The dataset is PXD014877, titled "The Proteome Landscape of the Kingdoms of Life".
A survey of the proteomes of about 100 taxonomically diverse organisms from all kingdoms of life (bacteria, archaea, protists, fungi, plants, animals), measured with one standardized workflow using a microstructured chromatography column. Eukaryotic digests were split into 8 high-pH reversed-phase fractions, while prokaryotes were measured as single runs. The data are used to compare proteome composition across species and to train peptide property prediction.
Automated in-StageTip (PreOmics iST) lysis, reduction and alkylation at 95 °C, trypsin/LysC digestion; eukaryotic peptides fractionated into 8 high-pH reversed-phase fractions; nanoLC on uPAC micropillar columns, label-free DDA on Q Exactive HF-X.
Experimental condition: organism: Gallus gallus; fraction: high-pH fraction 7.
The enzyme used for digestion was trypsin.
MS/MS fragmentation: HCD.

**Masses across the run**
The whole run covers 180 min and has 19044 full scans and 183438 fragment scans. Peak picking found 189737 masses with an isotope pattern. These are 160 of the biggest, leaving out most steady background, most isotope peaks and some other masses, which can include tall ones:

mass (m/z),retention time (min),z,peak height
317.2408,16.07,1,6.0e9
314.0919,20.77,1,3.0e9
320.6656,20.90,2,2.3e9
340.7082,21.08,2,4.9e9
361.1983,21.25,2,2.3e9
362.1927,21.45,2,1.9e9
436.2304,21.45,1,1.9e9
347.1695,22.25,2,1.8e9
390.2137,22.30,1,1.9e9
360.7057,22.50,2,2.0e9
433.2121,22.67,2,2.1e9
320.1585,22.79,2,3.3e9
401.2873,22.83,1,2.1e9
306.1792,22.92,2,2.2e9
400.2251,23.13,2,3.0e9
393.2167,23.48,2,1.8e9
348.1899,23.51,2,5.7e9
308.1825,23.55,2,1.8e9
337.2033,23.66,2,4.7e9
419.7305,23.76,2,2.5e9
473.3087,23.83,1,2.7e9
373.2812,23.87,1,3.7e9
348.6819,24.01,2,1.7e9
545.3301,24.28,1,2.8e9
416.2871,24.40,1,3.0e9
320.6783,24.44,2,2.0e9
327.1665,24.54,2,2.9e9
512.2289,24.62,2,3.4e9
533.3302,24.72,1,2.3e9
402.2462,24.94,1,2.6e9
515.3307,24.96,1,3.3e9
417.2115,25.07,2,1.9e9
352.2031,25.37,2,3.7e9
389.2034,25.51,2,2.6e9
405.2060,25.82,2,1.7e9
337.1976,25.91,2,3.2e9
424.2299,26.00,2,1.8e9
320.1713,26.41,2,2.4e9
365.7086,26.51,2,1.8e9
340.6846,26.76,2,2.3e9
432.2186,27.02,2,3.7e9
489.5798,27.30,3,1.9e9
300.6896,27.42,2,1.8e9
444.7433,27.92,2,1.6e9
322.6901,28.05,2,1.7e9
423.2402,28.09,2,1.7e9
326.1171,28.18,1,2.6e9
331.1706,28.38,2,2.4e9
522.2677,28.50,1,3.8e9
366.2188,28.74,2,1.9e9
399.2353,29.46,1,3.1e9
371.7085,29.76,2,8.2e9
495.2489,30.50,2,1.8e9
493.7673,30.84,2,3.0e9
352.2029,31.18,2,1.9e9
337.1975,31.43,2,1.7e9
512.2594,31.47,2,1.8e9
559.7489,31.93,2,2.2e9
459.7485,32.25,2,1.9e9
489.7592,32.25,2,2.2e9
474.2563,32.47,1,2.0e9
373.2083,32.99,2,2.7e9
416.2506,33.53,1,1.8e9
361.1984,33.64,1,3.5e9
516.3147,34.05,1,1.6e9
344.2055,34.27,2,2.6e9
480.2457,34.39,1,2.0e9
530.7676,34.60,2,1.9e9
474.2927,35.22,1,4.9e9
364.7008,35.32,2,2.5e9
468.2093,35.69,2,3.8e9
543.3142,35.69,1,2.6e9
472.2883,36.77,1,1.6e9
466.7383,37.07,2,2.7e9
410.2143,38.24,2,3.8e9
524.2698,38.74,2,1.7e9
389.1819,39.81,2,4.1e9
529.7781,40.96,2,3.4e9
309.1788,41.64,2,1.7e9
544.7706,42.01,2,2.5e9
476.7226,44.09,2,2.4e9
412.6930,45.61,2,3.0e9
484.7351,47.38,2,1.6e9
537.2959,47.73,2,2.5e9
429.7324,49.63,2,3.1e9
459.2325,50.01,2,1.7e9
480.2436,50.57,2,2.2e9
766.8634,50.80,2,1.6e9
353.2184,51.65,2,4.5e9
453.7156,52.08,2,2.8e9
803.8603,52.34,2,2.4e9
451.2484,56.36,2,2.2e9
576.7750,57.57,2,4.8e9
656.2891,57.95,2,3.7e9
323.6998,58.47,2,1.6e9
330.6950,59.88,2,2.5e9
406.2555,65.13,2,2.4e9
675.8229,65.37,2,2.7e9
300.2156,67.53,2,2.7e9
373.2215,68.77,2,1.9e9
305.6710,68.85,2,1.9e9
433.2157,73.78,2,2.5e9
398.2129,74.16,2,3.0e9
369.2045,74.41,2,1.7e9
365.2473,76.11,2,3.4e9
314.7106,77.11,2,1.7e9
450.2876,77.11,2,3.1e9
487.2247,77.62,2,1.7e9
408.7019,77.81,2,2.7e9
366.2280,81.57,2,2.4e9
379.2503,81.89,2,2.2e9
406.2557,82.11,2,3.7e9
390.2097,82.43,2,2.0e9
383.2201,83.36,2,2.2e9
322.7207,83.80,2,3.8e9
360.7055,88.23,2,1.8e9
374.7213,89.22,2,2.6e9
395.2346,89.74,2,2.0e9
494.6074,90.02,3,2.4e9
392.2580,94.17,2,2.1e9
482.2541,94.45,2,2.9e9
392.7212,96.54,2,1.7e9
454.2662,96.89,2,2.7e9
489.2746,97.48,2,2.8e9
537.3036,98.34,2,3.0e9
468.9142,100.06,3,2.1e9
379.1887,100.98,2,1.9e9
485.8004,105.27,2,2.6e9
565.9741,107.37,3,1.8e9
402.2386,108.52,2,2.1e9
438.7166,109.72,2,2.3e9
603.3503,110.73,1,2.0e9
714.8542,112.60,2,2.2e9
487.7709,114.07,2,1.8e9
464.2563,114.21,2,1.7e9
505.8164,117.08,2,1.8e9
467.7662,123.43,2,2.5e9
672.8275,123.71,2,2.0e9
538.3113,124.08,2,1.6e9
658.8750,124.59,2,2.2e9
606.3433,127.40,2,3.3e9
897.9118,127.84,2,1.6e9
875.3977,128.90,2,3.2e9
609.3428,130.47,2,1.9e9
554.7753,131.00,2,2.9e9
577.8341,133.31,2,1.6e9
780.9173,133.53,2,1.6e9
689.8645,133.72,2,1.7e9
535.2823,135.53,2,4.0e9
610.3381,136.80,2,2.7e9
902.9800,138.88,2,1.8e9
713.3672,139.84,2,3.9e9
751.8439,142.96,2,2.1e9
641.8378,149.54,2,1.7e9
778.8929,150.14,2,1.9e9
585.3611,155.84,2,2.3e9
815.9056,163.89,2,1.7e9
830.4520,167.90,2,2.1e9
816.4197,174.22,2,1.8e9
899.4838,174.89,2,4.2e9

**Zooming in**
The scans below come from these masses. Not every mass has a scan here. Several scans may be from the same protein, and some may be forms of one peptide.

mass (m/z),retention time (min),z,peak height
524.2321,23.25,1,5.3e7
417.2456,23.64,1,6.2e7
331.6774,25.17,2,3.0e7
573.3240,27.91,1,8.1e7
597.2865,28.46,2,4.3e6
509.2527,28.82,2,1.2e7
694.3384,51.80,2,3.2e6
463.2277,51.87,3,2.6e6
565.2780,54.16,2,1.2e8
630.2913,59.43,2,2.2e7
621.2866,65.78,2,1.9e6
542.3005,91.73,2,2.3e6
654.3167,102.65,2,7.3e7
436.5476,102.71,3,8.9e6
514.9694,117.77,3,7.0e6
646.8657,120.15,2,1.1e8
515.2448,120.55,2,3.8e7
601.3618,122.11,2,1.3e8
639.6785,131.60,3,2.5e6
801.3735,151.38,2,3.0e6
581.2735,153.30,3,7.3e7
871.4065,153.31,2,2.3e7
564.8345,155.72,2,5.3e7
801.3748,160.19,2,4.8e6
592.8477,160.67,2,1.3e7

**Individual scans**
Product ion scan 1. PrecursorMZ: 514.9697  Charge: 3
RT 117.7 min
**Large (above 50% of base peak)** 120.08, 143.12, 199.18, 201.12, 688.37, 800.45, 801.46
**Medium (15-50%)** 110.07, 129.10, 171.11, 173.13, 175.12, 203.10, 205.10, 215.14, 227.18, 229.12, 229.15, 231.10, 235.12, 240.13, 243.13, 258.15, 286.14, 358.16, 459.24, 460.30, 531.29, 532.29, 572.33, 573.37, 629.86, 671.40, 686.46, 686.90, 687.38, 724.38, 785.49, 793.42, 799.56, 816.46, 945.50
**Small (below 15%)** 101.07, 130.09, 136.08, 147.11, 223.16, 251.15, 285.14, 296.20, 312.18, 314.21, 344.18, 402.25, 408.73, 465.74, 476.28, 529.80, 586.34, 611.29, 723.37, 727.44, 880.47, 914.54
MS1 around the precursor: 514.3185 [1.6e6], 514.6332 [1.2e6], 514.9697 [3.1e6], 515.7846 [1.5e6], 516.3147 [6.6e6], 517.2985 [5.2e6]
Putative peptide: AVLSLLEKPDTTVR as its M+1 isotope
How sure: 0.99
From: DNA mismatch repair protein (MSH2, A0A8V0Z2L4)
Explained peaks:
a2	143.12
b2	171.11
y1	175.12
int. LSL-H2O	296.20
int. LSL	314.21
y7++	408.73
y4	476.28
y9++	529.80
y10++	586.34
y11++	629.86
y6	688.37
y7	816.46
y8	945.50

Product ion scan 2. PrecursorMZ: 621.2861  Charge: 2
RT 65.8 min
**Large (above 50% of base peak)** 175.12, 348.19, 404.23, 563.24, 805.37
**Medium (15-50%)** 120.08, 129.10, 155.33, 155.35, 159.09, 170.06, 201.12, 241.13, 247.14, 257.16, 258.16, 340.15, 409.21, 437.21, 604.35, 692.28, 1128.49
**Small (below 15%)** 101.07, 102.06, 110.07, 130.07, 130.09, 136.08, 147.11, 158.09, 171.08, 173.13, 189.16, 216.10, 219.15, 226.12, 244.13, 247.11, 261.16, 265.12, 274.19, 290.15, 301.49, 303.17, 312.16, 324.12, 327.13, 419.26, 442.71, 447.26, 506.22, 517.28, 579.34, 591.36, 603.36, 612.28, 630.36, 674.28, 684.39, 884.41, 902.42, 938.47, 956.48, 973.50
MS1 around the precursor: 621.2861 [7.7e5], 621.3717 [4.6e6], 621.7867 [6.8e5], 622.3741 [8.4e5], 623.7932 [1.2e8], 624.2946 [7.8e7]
Putative peptide: ID(-h2o)EPLEGSEDR
How sure: 0.70
Other contenders: IDE(-h2o)PLEGSEDR, probability 0.20
From: Heterogeneous nuclear ribonucleoprotein K (HNRNPK, Q5ZIQ3)
Explained peaks (top candidate):
imm. E	102.06
y1-NH3	158.09
y1	175.12
y2	290.15
a3	312.16
int. D(-h2o)EP	324.12
b3	340.15
a4	409.21
b4	437.21
y8-H2O++	442.71
y4	506.22
y5	563.24
parent-H2O++	612.28
y6-H2O	674.28
y6	692.28
y7	805.37
y8-H2O	884.41
y8	902.42
y10	1128.49

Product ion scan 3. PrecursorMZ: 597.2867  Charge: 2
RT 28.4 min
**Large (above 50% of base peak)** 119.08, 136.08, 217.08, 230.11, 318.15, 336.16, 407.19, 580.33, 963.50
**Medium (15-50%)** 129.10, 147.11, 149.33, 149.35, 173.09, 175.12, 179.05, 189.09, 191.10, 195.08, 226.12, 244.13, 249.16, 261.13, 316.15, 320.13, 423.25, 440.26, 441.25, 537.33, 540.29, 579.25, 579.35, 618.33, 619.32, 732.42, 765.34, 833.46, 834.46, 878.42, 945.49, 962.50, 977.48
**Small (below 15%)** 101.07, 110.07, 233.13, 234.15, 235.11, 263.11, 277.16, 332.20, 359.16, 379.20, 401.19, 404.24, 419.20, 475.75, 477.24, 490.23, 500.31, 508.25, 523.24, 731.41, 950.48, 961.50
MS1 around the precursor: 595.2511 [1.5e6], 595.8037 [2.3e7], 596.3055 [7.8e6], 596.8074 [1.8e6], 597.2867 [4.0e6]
Putative peptide: SEVLNQSSDSK
How sure: 0.99
From: non-specific serine/threonine protein kinase (MAP4K4, A0A8V0YKK3)
Explained peaks:
imm. Q	101.07
y1-H2O	129.10
y1	147.11
a2	189.09
b2	217.08
y2	234.15
b3	316.15
y5	523.24
y7	765.34
y8	878.42
y9	977.48
Probably co-isolated: TQETLSQAGQK, 2+, precursor 595.80. Ions: b2 230.11, y3 332.20, b3 359.16, y6 618.33, y7 731.41

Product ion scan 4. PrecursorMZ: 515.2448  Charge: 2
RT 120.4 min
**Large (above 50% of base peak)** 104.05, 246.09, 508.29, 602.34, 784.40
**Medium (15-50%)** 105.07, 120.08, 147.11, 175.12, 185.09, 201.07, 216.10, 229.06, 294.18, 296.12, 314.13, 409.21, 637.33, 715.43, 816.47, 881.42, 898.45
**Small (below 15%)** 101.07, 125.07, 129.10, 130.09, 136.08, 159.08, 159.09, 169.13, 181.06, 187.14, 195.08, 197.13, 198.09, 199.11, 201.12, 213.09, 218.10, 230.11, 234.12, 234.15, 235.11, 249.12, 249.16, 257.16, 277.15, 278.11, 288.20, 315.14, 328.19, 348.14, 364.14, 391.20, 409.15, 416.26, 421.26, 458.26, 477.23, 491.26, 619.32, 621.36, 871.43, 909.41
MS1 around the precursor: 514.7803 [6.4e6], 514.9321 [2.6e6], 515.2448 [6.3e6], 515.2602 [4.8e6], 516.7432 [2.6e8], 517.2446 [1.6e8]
Putative peptide: MNFESFVR
How sure: 0.99
From: DNA mismatch repair protein (MSH2, A0A8V0Z2L4)
Explained peaks:
imm. M	104.05
imm. F	120.08
y1	175.12
a2	218.10
b2-NH3	229.06
int. SF	235.11
b2	246.09
y2-NH3	257.16
y3	421.26
y4	508.29
y5-H2O	619.32
y5	637.33
y6	784.40
y7-NH3	881.42
y7	898.45

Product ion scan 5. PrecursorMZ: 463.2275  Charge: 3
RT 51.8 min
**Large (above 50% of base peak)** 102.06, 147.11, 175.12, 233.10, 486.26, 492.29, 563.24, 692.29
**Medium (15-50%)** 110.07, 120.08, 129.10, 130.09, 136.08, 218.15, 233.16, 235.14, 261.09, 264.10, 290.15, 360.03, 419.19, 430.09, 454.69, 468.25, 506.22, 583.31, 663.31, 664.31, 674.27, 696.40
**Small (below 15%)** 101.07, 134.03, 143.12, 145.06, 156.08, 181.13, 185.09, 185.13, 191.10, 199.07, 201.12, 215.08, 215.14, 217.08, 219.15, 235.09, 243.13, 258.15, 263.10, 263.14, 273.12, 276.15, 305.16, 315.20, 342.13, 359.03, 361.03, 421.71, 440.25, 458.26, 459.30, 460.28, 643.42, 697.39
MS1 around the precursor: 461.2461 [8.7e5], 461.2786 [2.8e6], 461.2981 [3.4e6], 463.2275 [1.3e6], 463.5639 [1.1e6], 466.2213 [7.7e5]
Putative peptide: KIDEPLEGSEDR
How sure: 0.99
From: Heterogeneous nuclear ribonucleoprotein K (HNRNPK, Q5ZIQ3)
Explained peaks:
imm. E	102.06
y1	175.12
y2-NH3	273.12
y2	290.15
int. DEP	342.13
y3	419.19
a4	458.26
b4-H2O	468.25
b4	486.26
y4	506.22
y5	563.24
b5	583.31
y6-H2O	674.27
y6	692.29
b6	696.40

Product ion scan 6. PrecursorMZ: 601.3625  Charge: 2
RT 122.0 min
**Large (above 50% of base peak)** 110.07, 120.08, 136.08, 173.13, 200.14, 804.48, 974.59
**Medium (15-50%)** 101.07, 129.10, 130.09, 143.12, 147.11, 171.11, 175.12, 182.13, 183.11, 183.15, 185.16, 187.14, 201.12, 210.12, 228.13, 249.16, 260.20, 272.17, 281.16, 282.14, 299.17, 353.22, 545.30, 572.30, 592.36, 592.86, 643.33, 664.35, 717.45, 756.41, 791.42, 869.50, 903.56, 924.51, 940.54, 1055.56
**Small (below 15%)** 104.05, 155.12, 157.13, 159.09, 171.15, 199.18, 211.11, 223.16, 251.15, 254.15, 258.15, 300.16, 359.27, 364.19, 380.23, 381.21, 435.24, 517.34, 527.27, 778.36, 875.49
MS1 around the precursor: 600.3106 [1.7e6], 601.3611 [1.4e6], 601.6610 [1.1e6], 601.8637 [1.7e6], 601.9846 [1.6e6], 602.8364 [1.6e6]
Putative peptide: QVAVSSLSAVIK
How sure: 0.99
From: DNA mismatch repair protein (MSH2, A0A8V0Z2L4)
Explained peaks:
a1	101.07
y1-H2O	129.10
y1-NH3	130.09
y1	147.11
a2	200.14
b2-H2O	210.12
b2-NH3	211.11
b2	228.13
int. AVS	258.15
y2	260.20
b3-H2O	281.16
b3-NH3	282.14
b3	299.17
y3	359.27
b4-H2O	380.23
b4-NH3	381.21
y5	517.34
parent-H2O++	592.36
parent-H2O++ 13C	592.86
y7	717.45
y8	804.48
y9	903.56
b10-H2O	924.51
y10	974.59

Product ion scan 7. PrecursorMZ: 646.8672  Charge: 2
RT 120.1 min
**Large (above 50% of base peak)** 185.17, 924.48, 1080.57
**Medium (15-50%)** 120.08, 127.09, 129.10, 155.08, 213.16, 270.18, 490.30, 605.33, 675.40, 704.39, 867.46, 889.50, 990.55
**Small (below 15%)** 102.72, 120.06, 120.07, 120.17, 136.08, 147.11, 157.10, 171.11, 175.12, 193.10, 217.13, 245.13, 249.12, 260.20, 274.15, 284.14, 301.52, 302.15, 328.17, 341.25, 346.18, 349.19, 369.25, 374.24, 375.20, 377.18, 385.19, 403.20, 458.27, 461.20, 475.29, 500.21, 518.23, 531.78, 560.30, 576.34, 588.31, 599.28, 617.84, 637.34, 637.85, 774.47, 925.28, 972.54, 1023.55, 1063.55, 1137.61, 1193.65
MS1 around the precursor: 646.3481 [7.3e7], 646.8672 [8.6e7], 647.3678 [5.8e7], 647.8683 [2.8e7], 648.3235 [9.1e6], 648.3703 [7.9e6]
Putative peptide: VIGVGYVDTTLR
How sure: 0.99
From: DNA mismatch repair protein (MSH2, A0A8V0Z2L4)
Explained peaks:
int. GV-CO	129.10
imm. Y	136.08
int. GV	157.10
int. IG	171.11
y1	175.12
a2	185.17
b2	213.16
b3	270.18
a4	341.25
b4	369.25
int. GVGY	377.18
y4	490.30
y10-H2O++	531.78
y5	605.33
y6	704.39
y7	867.46
y8	924.48
y9	1023.55
y10-NH3	1063.55
y10	1080.57
y11	1193.65
Probably co-isolated: GPFTDVVTTNLK, 2+, precursor 646.35. Ions: y1 147.11, b2 155.08, y2 260.20, b3 302.15, y3 374.24, b4 403.20, b5 518.23, y5 576.34, y6 675.40, y7 774.47, y8 889.50, y9 990.55, y10 1137.61

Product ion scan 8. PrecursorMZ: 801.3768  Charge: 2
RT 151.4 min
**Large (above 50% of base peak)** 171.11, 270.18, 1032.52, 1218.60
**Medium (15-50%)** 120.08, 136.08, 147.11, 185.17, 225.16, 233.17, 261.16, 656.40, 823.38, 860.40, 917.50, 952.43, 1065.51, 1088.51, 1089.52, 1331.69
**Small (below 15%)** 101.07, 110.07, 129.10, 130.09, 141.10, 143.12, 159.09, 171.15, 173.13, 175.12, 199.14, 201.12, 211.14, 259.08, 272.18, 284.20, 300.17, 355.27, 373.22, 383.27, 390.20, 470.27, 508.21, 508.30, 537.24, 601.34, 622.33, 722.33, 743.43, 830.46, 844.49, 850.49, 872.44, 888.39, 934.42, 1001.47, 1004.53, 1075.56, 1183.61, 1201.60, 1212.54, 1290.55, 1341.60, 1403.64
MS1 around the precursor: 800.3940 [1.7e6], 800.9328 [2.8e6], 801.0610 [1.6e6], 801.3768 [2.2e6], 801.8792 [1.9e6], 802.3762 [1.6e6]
Putative peptide: FLEM(ox)IETTLDMDK
How sure: 0.99
From: DNA mismatch repair protein (MSH2, A0A8V0Z2L4)
Explained peaks:
imm. F	120.08
y1-H2O	129.10
y1-NH3	130.09
y1	147.11
a2	233.17
b2	261.16
b3	390.20
y4	508.21
b4	537.24
y6	722.33
y7	823.38
y8-H2O	934.42
y8	952.43
y9	1065.51
y10	1212.54
y11	1341.60
Probably co-isolated: VAVIWDSSSPVEALK, 2+, precursor 800.93. Ions: b2 171.11, b3 270.18, b4 383.27, y6 656.40, y7 743.43, y8 830.46, y9 917.50, y10 1032.52, y11 1218.60, y12 1331.69

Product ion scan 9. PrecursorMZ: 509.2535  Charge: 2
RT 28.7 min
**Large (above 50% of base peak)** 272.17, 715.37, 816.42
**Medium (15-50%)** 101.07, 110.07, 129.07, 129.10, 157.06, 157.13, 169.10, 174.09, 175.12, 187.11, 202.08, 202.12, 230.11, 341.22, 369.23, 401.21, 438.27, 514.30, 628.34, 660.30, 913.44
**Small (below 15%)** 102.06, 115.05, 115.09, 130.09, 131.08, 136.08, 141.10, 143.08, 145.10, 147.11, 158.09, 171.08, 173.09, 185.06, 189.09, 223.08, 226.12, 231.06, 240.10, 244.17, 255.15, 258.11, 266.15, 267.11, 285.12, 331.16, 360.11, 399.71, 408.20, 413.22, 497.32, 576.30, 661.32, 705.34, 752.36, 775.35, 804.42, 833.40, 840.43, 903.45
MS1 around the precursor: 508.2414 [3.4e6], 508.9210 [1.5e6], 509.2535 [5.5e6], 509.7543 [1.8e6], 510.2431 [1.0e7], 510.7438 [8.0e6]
Putative peptide: NSTSNIEPR
How sure: 0.99
From: non-specific serine/threonine protein kinase (MAP4K4, A0A8V0YKK3)
Explained peaks:
imm. E	102.06
y1-NH3	158.09
int. ST-H2O	171.08
a2	174.09
y1	175.12
b2-NH3	185.06
int. ST	189.09
b2	202.08
y2-NH3	255.15
y2	272.17
b3-H2O	285.12
y7-H2O++	399.71
y3	401.21
y4	514.30
y5	628.34
y6	715.37
y7	816.42
y8	903.45

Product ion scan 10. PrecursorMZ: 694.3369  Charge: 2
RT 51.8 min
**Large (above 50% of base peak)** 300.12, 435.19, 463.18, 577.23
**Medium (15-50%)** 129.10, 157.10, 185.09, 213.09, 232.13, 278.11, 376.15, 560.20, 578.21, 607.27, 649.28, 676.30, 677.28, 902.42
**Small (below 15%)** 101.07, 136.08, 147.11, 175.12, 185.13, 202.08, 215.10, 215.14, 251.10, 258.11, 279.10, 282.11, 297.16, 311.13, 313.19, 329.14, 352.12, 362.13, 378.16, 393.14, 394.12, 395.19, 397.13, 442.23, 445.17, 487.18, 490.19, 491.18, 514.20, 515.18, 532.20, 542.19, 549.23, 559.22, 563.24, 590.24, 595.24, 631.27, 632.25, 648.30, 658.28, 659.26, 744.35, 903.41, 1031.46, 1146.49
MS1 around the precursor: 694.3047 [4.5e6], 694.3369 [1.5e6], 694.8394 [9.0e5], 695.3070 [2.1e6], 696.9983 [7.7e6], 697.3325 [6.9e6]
Putative peptide: KIDEPLEGSEDR
How sure: 0.70
From: Heterogeneous nuclear ribonucleoprotein K (HNRNPK, Q5ZIQ3), if the peptide is right
Explained peaks:
y1	175.12
y5	563.24
b11++	607.27
y8	902.42
y9	1031.46
y10	1146.49

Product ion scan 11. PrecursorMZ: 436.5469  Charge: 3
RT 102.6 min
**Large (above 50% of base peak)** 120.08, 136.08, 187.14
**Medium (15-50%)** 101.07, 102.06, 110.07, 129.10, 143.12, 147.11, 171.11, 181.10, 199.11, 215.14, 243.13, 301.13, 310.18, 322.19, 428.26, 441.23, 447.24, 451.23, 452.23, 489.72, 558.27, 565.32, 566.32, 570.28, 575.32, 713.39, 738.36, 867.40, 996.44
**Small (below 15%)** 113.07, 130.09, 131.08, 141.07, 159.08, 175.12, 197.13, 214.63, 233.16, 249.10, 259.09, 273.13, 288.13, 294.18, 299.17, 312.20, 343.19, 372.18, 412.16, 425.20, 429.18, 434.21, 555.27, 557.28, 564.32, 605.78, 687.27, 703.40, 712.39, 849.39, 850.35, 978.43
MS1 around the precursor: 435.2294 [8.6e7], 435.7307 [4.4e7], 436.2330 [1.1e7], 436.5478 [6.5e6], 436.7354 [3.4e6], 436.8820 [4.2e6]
Putative peptide: PTLEEYQHYK
How sure: 0.99
From: Heterogeneous nuclear ribonucleoprotein K (HNRNPK, Q5ZIQ3)
Explained peaks:
imm. Q	101.07
imm. E	102.06
imm. H	110.07
y1-H2O	129.10
y1-NH3	130.09
imm. Y	136.08
y1	147.11
a2	171.11
b2-H2O	181.10
int. TL-CO	187.14
int. TL-H2O	197.13
b2	199.11
int. TL	215.14
int. LE	243.13
int. EE	259.09
int. HY-CO	273.13
b3-H2O	294.18
int. HY	301.13
y2	310.18
int. LEE	372.18
y6-H2O++	425.20
y6++	434.21
b4	441.23
y3	447.24
y7-H2O++	489.72
y8++	555.27
y4-H2O	557.28
y4-NH3	558.27
b5	570.28
y5	738.36
y6-H2O	849.39
y6	867.40
y7-H2O	978.43
y7	996.44

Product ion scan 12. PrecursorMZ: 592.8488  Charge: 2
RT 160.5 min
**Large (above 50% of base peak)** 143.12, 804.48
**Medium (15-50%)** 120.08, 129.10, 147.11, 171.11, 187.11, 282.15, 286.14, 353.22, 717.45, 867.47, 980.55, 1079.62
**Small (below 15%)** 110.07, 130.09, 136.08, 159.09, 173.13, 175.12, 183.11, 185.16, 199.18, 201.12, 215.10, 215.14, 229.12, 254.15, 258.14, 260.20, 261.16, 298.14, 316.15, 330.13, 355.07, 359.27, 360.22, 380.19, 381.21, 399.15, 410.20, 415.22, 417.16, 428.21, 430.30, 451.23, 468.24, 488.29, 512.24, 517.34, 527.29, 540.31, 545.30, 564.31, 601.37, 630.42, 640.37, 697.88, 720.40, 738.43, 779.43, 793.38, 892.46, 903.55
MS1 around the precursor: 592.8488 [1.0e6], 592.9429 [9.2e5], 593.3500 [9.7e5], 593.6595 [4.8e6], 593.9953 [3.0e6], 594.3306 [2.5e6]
Compared with scan 6, the neutral mass is about 17.03 Da lighter. Shared peaks include that scan's y1, y2, y3, y5, y7, y8 and y9. Moved by the same mass: scan 6's b3 to 282.15.
Putative peptide: (pyro)-QVAVSSLSAVIK
How sure: 0.99
From: DNA mismatch repair protein (MSH2, A0A8V0Z2L4)
Explained peaks:
y1-H2O	129.10
y1-NH3	130.09
y1	147.11
a2	183.11
a3	254.15
int. AVS	258.14
y2	260.20
b3	282.15
a4	353.22
y3	359.27
b4	381.21
y4	430.30
b5	468.24
y5	517.34
y6	630.42
y7	717.45
y8	804.48
y9	903.55
Probably co-isolated: GLDVDSLVIEHIQVNK, 3+, precursor 593.66. Ions: b2 171.11, y2 261.16, b3 286.14, y3 360.22, y4 488.29, y5 601.37, y6 738.43, y7 867.47, y8 980.55, y9 1079.62

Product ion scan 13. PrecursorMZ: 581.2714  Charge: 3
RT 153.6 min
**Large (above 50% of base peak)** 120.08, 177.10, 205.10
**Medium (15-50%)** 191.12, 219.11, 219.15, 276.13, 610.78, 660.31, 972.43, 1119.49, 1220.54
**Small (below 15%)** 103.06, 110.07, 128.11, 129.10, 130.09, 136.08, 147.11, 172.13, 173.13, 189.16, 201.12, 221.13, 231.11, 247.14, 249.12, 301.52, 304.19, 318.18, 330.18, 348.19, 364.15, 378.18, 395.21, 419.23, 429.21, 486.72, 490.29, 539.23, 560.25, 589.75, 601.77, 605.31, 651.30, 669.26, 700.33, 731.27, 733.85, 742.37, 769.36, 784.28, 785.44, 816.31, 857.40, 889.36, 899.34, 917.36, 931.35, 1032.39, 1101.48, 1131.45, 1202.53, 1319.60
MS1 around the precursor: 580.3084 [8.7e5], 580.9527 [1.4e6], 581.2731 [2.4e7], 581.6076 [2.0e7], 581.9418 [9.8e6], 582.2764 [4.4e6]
Putative peptide: GFAFVEFETQ(-nh3)EQAQK
How sure: 0.15
Other contenders: GFAFVEFETQEQ(-nh3)AQK, probability 0.10; GFAFVEFETQEQAQ(-nh3)K, probability 0.10
From: La-related protein 7 (larp7, Q7ZWE3, Danio rerio), if the peptide is right
Explained peaks (top candidate):
imm. F	120.08
y1-H2O	129.10
y1-NH3	130.09
y1	147.11
a2	177.10
int. FA-CO	191.12
b2	205.10
int. FA	219.11
int. FV-CO	219.15
int. FV	247.14
b3	276.13
int. AFV	318.18
y10-H2O++	601.77
y10++	610.78
y11++	660.31
y12++	733.85
y13++	769.36
y10-H2O	1202.53
y10	1220.54

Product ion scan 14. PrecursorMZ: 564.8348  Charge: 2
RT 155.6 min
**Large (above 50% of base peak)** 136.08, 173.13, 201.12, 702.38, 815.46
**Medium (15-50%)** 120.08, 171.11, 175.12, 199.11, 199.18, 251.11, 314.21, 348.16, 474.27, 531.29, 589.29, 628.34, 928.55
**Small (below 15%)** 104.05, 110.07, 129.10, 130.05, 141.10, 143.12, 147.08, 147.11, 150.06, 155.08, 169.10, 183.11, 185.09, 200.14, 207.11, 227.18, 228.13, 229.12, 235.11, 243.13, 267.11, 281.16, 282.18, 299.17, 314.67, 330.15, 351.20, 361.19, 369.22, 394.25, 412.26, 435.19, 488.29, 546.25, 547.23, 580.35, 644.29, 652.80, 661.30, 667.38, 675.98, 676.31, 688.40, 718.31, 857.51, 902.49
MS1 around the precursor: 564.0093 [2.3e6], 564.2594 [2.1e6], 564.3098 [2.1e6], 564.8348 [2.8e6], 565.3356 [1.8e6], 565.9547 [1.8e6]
Putative peptide: SLIIIDELGR
How sure: 0.98
From: DNA mismatch repair protein (MSH2, A0A8V0Z2L4) (or a close relative)
Explained peaks:
int. LG-CO	143.12
int. LG	171.11
a2	173.13
y1	175.12
b2-H2O	183.11
int. LI-CO	199.18
b2	201.12
int. LI	227.18
int. ID	229.12
int. EL	243.13
b3	314.21
y4	474.27
y5	589.29
y6	702.38
y7	815.46
y8	928.55

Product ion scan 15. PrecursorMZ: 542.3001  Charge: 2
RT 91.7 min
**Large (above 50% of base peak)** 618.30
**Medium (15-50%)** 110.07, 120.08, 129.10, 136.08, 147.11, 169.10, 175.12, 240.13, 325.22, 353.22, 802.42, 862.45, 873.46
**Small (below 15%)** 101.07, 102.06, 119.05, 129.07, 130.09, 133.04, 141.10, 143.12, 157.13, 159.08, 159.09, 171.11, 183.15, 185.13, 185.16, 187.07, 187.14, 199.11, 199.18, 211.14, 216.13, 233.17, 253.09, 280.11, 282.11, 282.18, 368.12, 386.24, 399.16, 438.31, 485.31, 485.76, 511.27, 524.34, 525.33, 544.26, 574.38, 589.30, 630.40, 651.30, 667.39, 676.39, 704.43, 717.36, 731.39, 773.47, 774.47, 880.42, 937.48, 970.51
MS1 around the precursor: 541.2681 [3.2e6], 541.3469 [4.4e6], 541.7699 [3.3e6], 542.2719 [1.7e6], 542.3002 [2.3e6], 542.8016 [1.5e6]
Putative peptide: LPAALPVSC(cam)R
How sure: 0.99
From: Chromosome 5 open reading frame 34 (C5orf34, A0A8V0YQS1)
Explained peaks:
imm. C(cam)	133.04
y1	175.12
a2	183.15
b2	211.14
int. PAA	240.13
b3	282.18
a4	325.22
b4	353.22
y9++	485.76
y5	618.30
y6	731.39
y7	802.42
y8	873.46
y9	970.51

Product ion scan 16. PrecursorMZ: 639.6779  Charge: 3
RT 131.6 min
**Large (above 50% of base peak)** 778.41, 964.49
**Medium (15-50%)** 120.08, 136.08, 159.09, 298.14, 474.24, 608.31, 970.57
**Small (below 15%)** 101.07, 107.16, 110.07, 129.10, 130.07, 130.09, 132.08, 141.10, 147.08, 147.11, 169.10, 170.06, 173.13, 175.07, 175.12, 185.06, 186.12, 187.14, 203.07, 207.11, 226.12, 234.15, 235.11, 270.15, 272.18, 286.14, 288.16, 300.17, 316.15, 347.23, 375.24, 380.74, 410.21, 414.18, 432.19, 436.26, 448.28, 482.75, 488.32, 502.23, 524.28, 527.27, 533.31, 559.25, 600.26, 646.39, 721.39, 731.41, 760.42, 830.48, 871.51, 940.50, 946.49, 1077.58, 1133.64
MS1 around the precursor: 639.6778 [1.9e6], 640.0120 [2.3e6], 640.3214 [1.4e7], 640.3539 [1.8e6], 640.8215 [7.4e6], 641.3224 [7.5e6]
Putative peptide: ADVLAK(cam)NNGFVNEIISR
How sure: 0.35
From: DNA mismatch repair protein (MSH2, A0A8V0Z2L4), if the peptide is right
Explained peaks:
imm. F	120.08
y1	175.12
b3	286.14
y3	375.24
y4	488.32
y6	731.41
y7	830.48
b9	940.50

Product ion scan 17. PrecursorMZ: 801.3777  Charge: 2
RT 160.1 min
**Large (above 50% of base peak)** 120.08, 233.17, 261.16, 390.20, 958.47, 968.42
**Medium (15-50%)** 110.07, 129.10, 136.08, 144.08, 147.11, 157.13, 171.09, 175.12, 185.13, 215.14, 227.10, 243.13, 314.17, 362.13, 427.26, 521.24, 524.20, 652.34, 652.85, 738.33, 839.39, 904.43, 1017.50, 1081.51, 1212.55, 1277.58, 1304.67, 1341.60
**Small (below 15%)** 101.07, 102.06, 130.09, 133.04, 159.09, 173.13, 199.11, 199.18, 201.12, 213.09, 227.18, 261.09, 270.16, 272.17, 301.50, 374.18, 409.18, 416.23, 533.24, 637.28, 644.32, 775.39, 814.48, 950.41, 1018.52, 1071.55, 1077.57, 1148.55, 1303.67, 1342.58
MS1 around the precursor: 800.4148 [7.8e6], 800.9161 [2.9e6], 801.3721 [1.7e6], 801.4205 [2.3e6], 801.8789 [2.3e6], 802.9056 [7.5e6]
Same precursor as scan 8, but 9 min later. A modification may sit on another residue here, which would move the fragments between the two sites. The peaks in common include that scan's b2, b3, y1, y10 and y11.
Putative peptide: FLEMIETTLDM(ox)DK
How sure: 0.99
From: DNA mismatch repair protein (MSH2, A0A8V0Z2L4)
Explained peaks:
imm. E	102.06
imm. F	120.08
y1-H2O	129.10
y1-NH3	130.09
y1	147.11
int. TL	215.14
a2	233.17
int. LE	243.13
int. EM	261.09
b2	261.16
int. LEM	374.18
b3	390.20
y3	409.18
b4	521.24
y4	524.20
y5	637.28
y6	738.33
y7-CH4SO	775.39
y7	839.39
y8-CH4SO	904.43
y8-H2O	950.41
y8	968.42
y9	1081.51
y10-CH4SO	1148.55
y10	1212.55
y11	1341.60

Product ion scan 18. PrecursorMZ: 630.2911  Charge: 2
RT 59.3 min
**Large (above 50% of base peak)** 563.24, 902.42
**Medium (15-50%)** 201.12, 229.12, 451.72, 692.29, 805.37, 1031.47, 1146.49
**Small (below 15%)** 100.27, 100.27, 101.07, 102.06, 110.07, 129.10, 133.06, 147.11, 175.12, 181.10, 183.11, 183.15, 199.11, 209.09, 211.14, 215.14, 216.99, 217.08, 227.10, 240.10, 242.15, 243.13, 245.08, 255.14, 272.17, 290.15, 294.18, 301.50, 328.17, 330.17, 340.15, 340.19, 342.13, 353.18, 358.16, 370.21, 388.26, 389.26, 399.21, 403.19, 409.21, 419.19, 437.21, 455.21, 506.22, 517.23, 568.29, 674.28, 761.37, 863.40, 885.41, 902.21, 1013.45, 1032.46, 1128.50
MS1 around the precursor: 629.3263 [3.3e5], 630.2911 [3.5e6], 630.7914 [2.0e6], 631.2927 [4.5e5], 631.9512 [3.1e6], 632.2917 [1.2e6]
Relative to scan 5, the neutral mass is about 128.09 Da lighter. The peaks in common include scan 5's y1, y2, y3, y4, y5 and y6. Moved by the same mass: scan 5's b4 to 358.16 (b3 here), b5 to 455.21 (b4 here), b6 to 568.29 (b5 here).
Putative peptide: IDEPLEGSEDR
How sure: 0.99
From: Heterogeneous nuclear ribonucleoprotein K (HNRNPK, Q5ZIQ3)
Explained peaks:
imm. E	102.06
y1	175.12
int. PL-CO	183.15
int. EP-CO	199.11
a2	201.12
int. EP-H2O	209.09
int. PL	211.14
int. LE-CO	215.14
int. SE	217.08
int. EP	227.10
b2	229.12
int. LE	243.13
int. DE	245.08
y2	290.15
a3	330.17
b3-H2O	340.15
int. EPL	340.19
int. DEP	342.13
b3	358.16
y7++	403.19
y3	419.19
y8++	451.72
b4	455.21
y4	506.22
y5	563.24
b5	568.29
y6-H2O	674.28
y6	692.29
y7	805.37
y8	902.42
y9-H2O	1013.45
y9	1031.47
y10	1146.49

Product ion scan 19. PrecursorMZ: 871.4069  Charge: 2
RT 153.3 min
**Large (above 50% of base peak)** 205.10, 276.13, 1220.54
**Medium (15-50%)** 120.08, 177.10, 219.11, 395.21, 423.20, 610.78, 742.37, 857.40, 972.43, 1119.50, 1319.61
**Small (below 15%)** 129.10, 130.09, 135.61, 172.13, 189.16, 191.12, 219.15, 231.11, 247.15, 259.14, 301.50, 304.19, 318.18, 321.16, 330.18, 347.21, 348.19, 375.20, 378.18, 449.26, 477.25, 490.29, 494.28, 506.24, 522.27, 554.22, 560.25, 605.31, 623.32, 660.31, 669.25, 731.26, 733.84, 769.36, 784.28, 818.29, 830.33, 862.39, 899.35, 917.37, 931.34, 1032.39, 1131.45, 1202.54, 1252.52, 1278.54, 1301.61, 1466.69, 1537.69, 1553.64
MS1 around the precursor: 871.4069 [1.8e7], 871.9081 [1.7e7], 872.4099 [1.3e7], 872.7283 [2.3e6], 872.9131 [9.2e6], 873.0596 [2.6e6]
Putative peptide: GFAFVEFETQ(-nh3)EQAQK
How sure: 0.15
Other contenders: GFAFVEFETQEQ(-nh3)AQK, probability 0.10; GFAFVEFETQEQAQ(-nh3)K, probability 0.10
From: La-related protein 7 (larp7, Q7ZWE3, Danio rerio), if the peptide is right
Explained peaks (top candidate):
imm. F	120.08
y1-H2O	129.10
y1-NH3	130.09
a2	177.10
int. FA-CO	191.12
b2	205.10
int. FA	219.11
int. FV-CO	219.15
int. FV	247.15
b3	276.13
int. AFV	318.18
a4	395.21
b4	423.20
a5	494.28
b5	522.27
y10++	610.78
y11++	660.31
y12++	733.84
y13++	769.36
y10-H2O	1202.54
y10	1220.54
y11-H2O	1301.61
y11	1319.61
y12	1466.69

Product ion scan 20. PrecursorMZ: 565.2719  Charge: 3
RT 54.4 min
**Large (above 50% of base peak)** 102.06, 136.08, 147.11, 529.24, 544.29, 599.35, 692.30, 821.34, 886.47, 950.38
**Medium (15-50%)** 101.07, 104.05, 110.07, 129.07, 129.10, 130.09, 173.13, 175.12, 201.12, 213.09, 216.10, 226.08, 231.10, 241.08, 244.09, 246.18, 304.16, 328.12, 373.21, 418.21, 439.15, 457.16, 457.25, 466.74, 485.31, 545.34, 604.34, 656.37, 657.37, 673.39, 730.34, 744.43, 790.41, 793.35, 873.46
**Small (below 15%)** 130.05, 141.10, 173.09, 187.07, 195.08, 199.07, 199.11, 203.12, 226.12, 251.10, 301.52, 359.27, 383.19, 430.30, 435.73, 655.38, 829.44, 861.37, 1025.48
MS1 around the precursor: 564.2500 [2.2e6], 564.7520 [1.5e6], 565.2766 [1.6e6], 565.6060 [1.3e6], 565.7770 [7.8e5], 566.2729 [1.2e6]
Putative peptide: NREEYEEAQDAIVK
How sure: 0.99
From: DNA mismatch repair protein (MSH2, A0A8V0Z2L4)
Explained peaks:
imm. Q	101.07
imm. E	102.06
y1-H2O	129.10
y1-NH3	130.09
imm. Y	136.08
y1	147.11
y2	246.18
y3	359.27
y4	430.30
b4	529.24
y5	545.34
y6-H2O	655.38
y6-NH3	656.37
y6	673.39
b5	692.30
y7	744.43
a6	793.35
b6	821.34
y8	873.46
b7	950.38

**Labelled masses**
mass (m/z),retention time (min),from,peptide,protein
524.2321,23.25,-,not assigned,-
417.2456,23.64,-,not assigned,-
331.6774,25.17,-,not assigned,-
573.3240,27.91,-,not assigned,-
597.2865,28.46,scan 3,SEVLNQSSDSK,MAP4K4
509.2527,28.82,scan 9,NSTSNIEPR,MAP4K4
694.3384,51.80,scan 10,KIDEPLEGSEDR (uncertain),"HNRNPK, if the peptide is right"
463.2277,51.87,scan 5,KIDEPLEGSEDR,HNRNPK
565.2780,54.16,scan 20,NREEYEEAQDAIVK,MSH2
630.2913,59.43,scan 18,IDEPLEGSEDR,HNRNPK
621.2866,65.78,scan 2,ID(-h2o)EPLEGSEDR (site uncertain),HNRNPK
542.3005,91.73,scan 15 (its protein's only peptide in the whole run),LPAALPVSC(cam)R,C5orf34 (rests on one peptide)
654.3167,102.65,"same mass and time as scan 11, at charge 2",PTLEEYQHYK,HNRNPK
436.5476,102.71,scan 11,PTLEEYQHYK,HNRNPK
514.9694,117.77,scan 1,AVLSLLEKPDTTVR as its M+1 isotope,MSH2
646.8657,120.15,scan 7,VIGVGYVDTTLR,MSH2
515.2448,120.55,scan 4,MNFESFVR,MSH2
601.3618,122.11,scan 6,QVAVSSLSAVIK,MSH2
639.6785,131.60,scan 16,ADVLAK(cam)NNGFVNEIISR (only a guess),"MSH2, if the peptide is right"
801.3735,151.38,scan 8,FLEM(ox)IETTLDMDK,MSH2
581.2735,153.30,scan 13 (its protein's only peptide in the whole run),GFAFVEFETQ(-nh3)EQAQK (only a guess),"larp7, if the peptide is right (rests on one peptide)"
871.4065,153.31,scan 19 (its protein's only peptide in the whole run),GFAFVEFETQ(-nh3)EQAQK (only a guess),"larp7, if the peptide is right (rests on one peptide)"
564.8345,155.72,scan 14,SLIIIDELGR,MSH2 (or a close relative)
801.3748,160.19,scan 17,FLEMIETTLDM(ox)DK,MSH2
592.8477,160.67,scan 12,(pyro)-QVAVSSLSAVIK,MSH2

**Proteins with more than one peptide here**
- Scans 1, 4, 6, 7, 8, 12, 14, 17 and 20: 7 peptides of DNA mismatch repair protein (MSH2, A0A8V0Z2L4). These scans cover residues 30-43, 78-85, 155-166, 259-270, 445-457, 561-574 and 738-747 of its 928 residues. 1 of the peptides could also come from a close relative. Scan 16 may belong here too.
- Scans 2, 5, 11 and 18: 3 peptides of Heterogeneous nuclear ribonucleoprotein K (HNRNPK, Q5ZIQ3). These scans cover residues 103-112 and 386-397 of its 427 residues. Scan 10 may belong here too.
- Scans 3 and 9: 2 peptides of non-specific serine/threonine protein kinase (MAP4K4, A0A8V0YKK3). These scans cover residues 669-679 and 734-742 of its 1386 residues.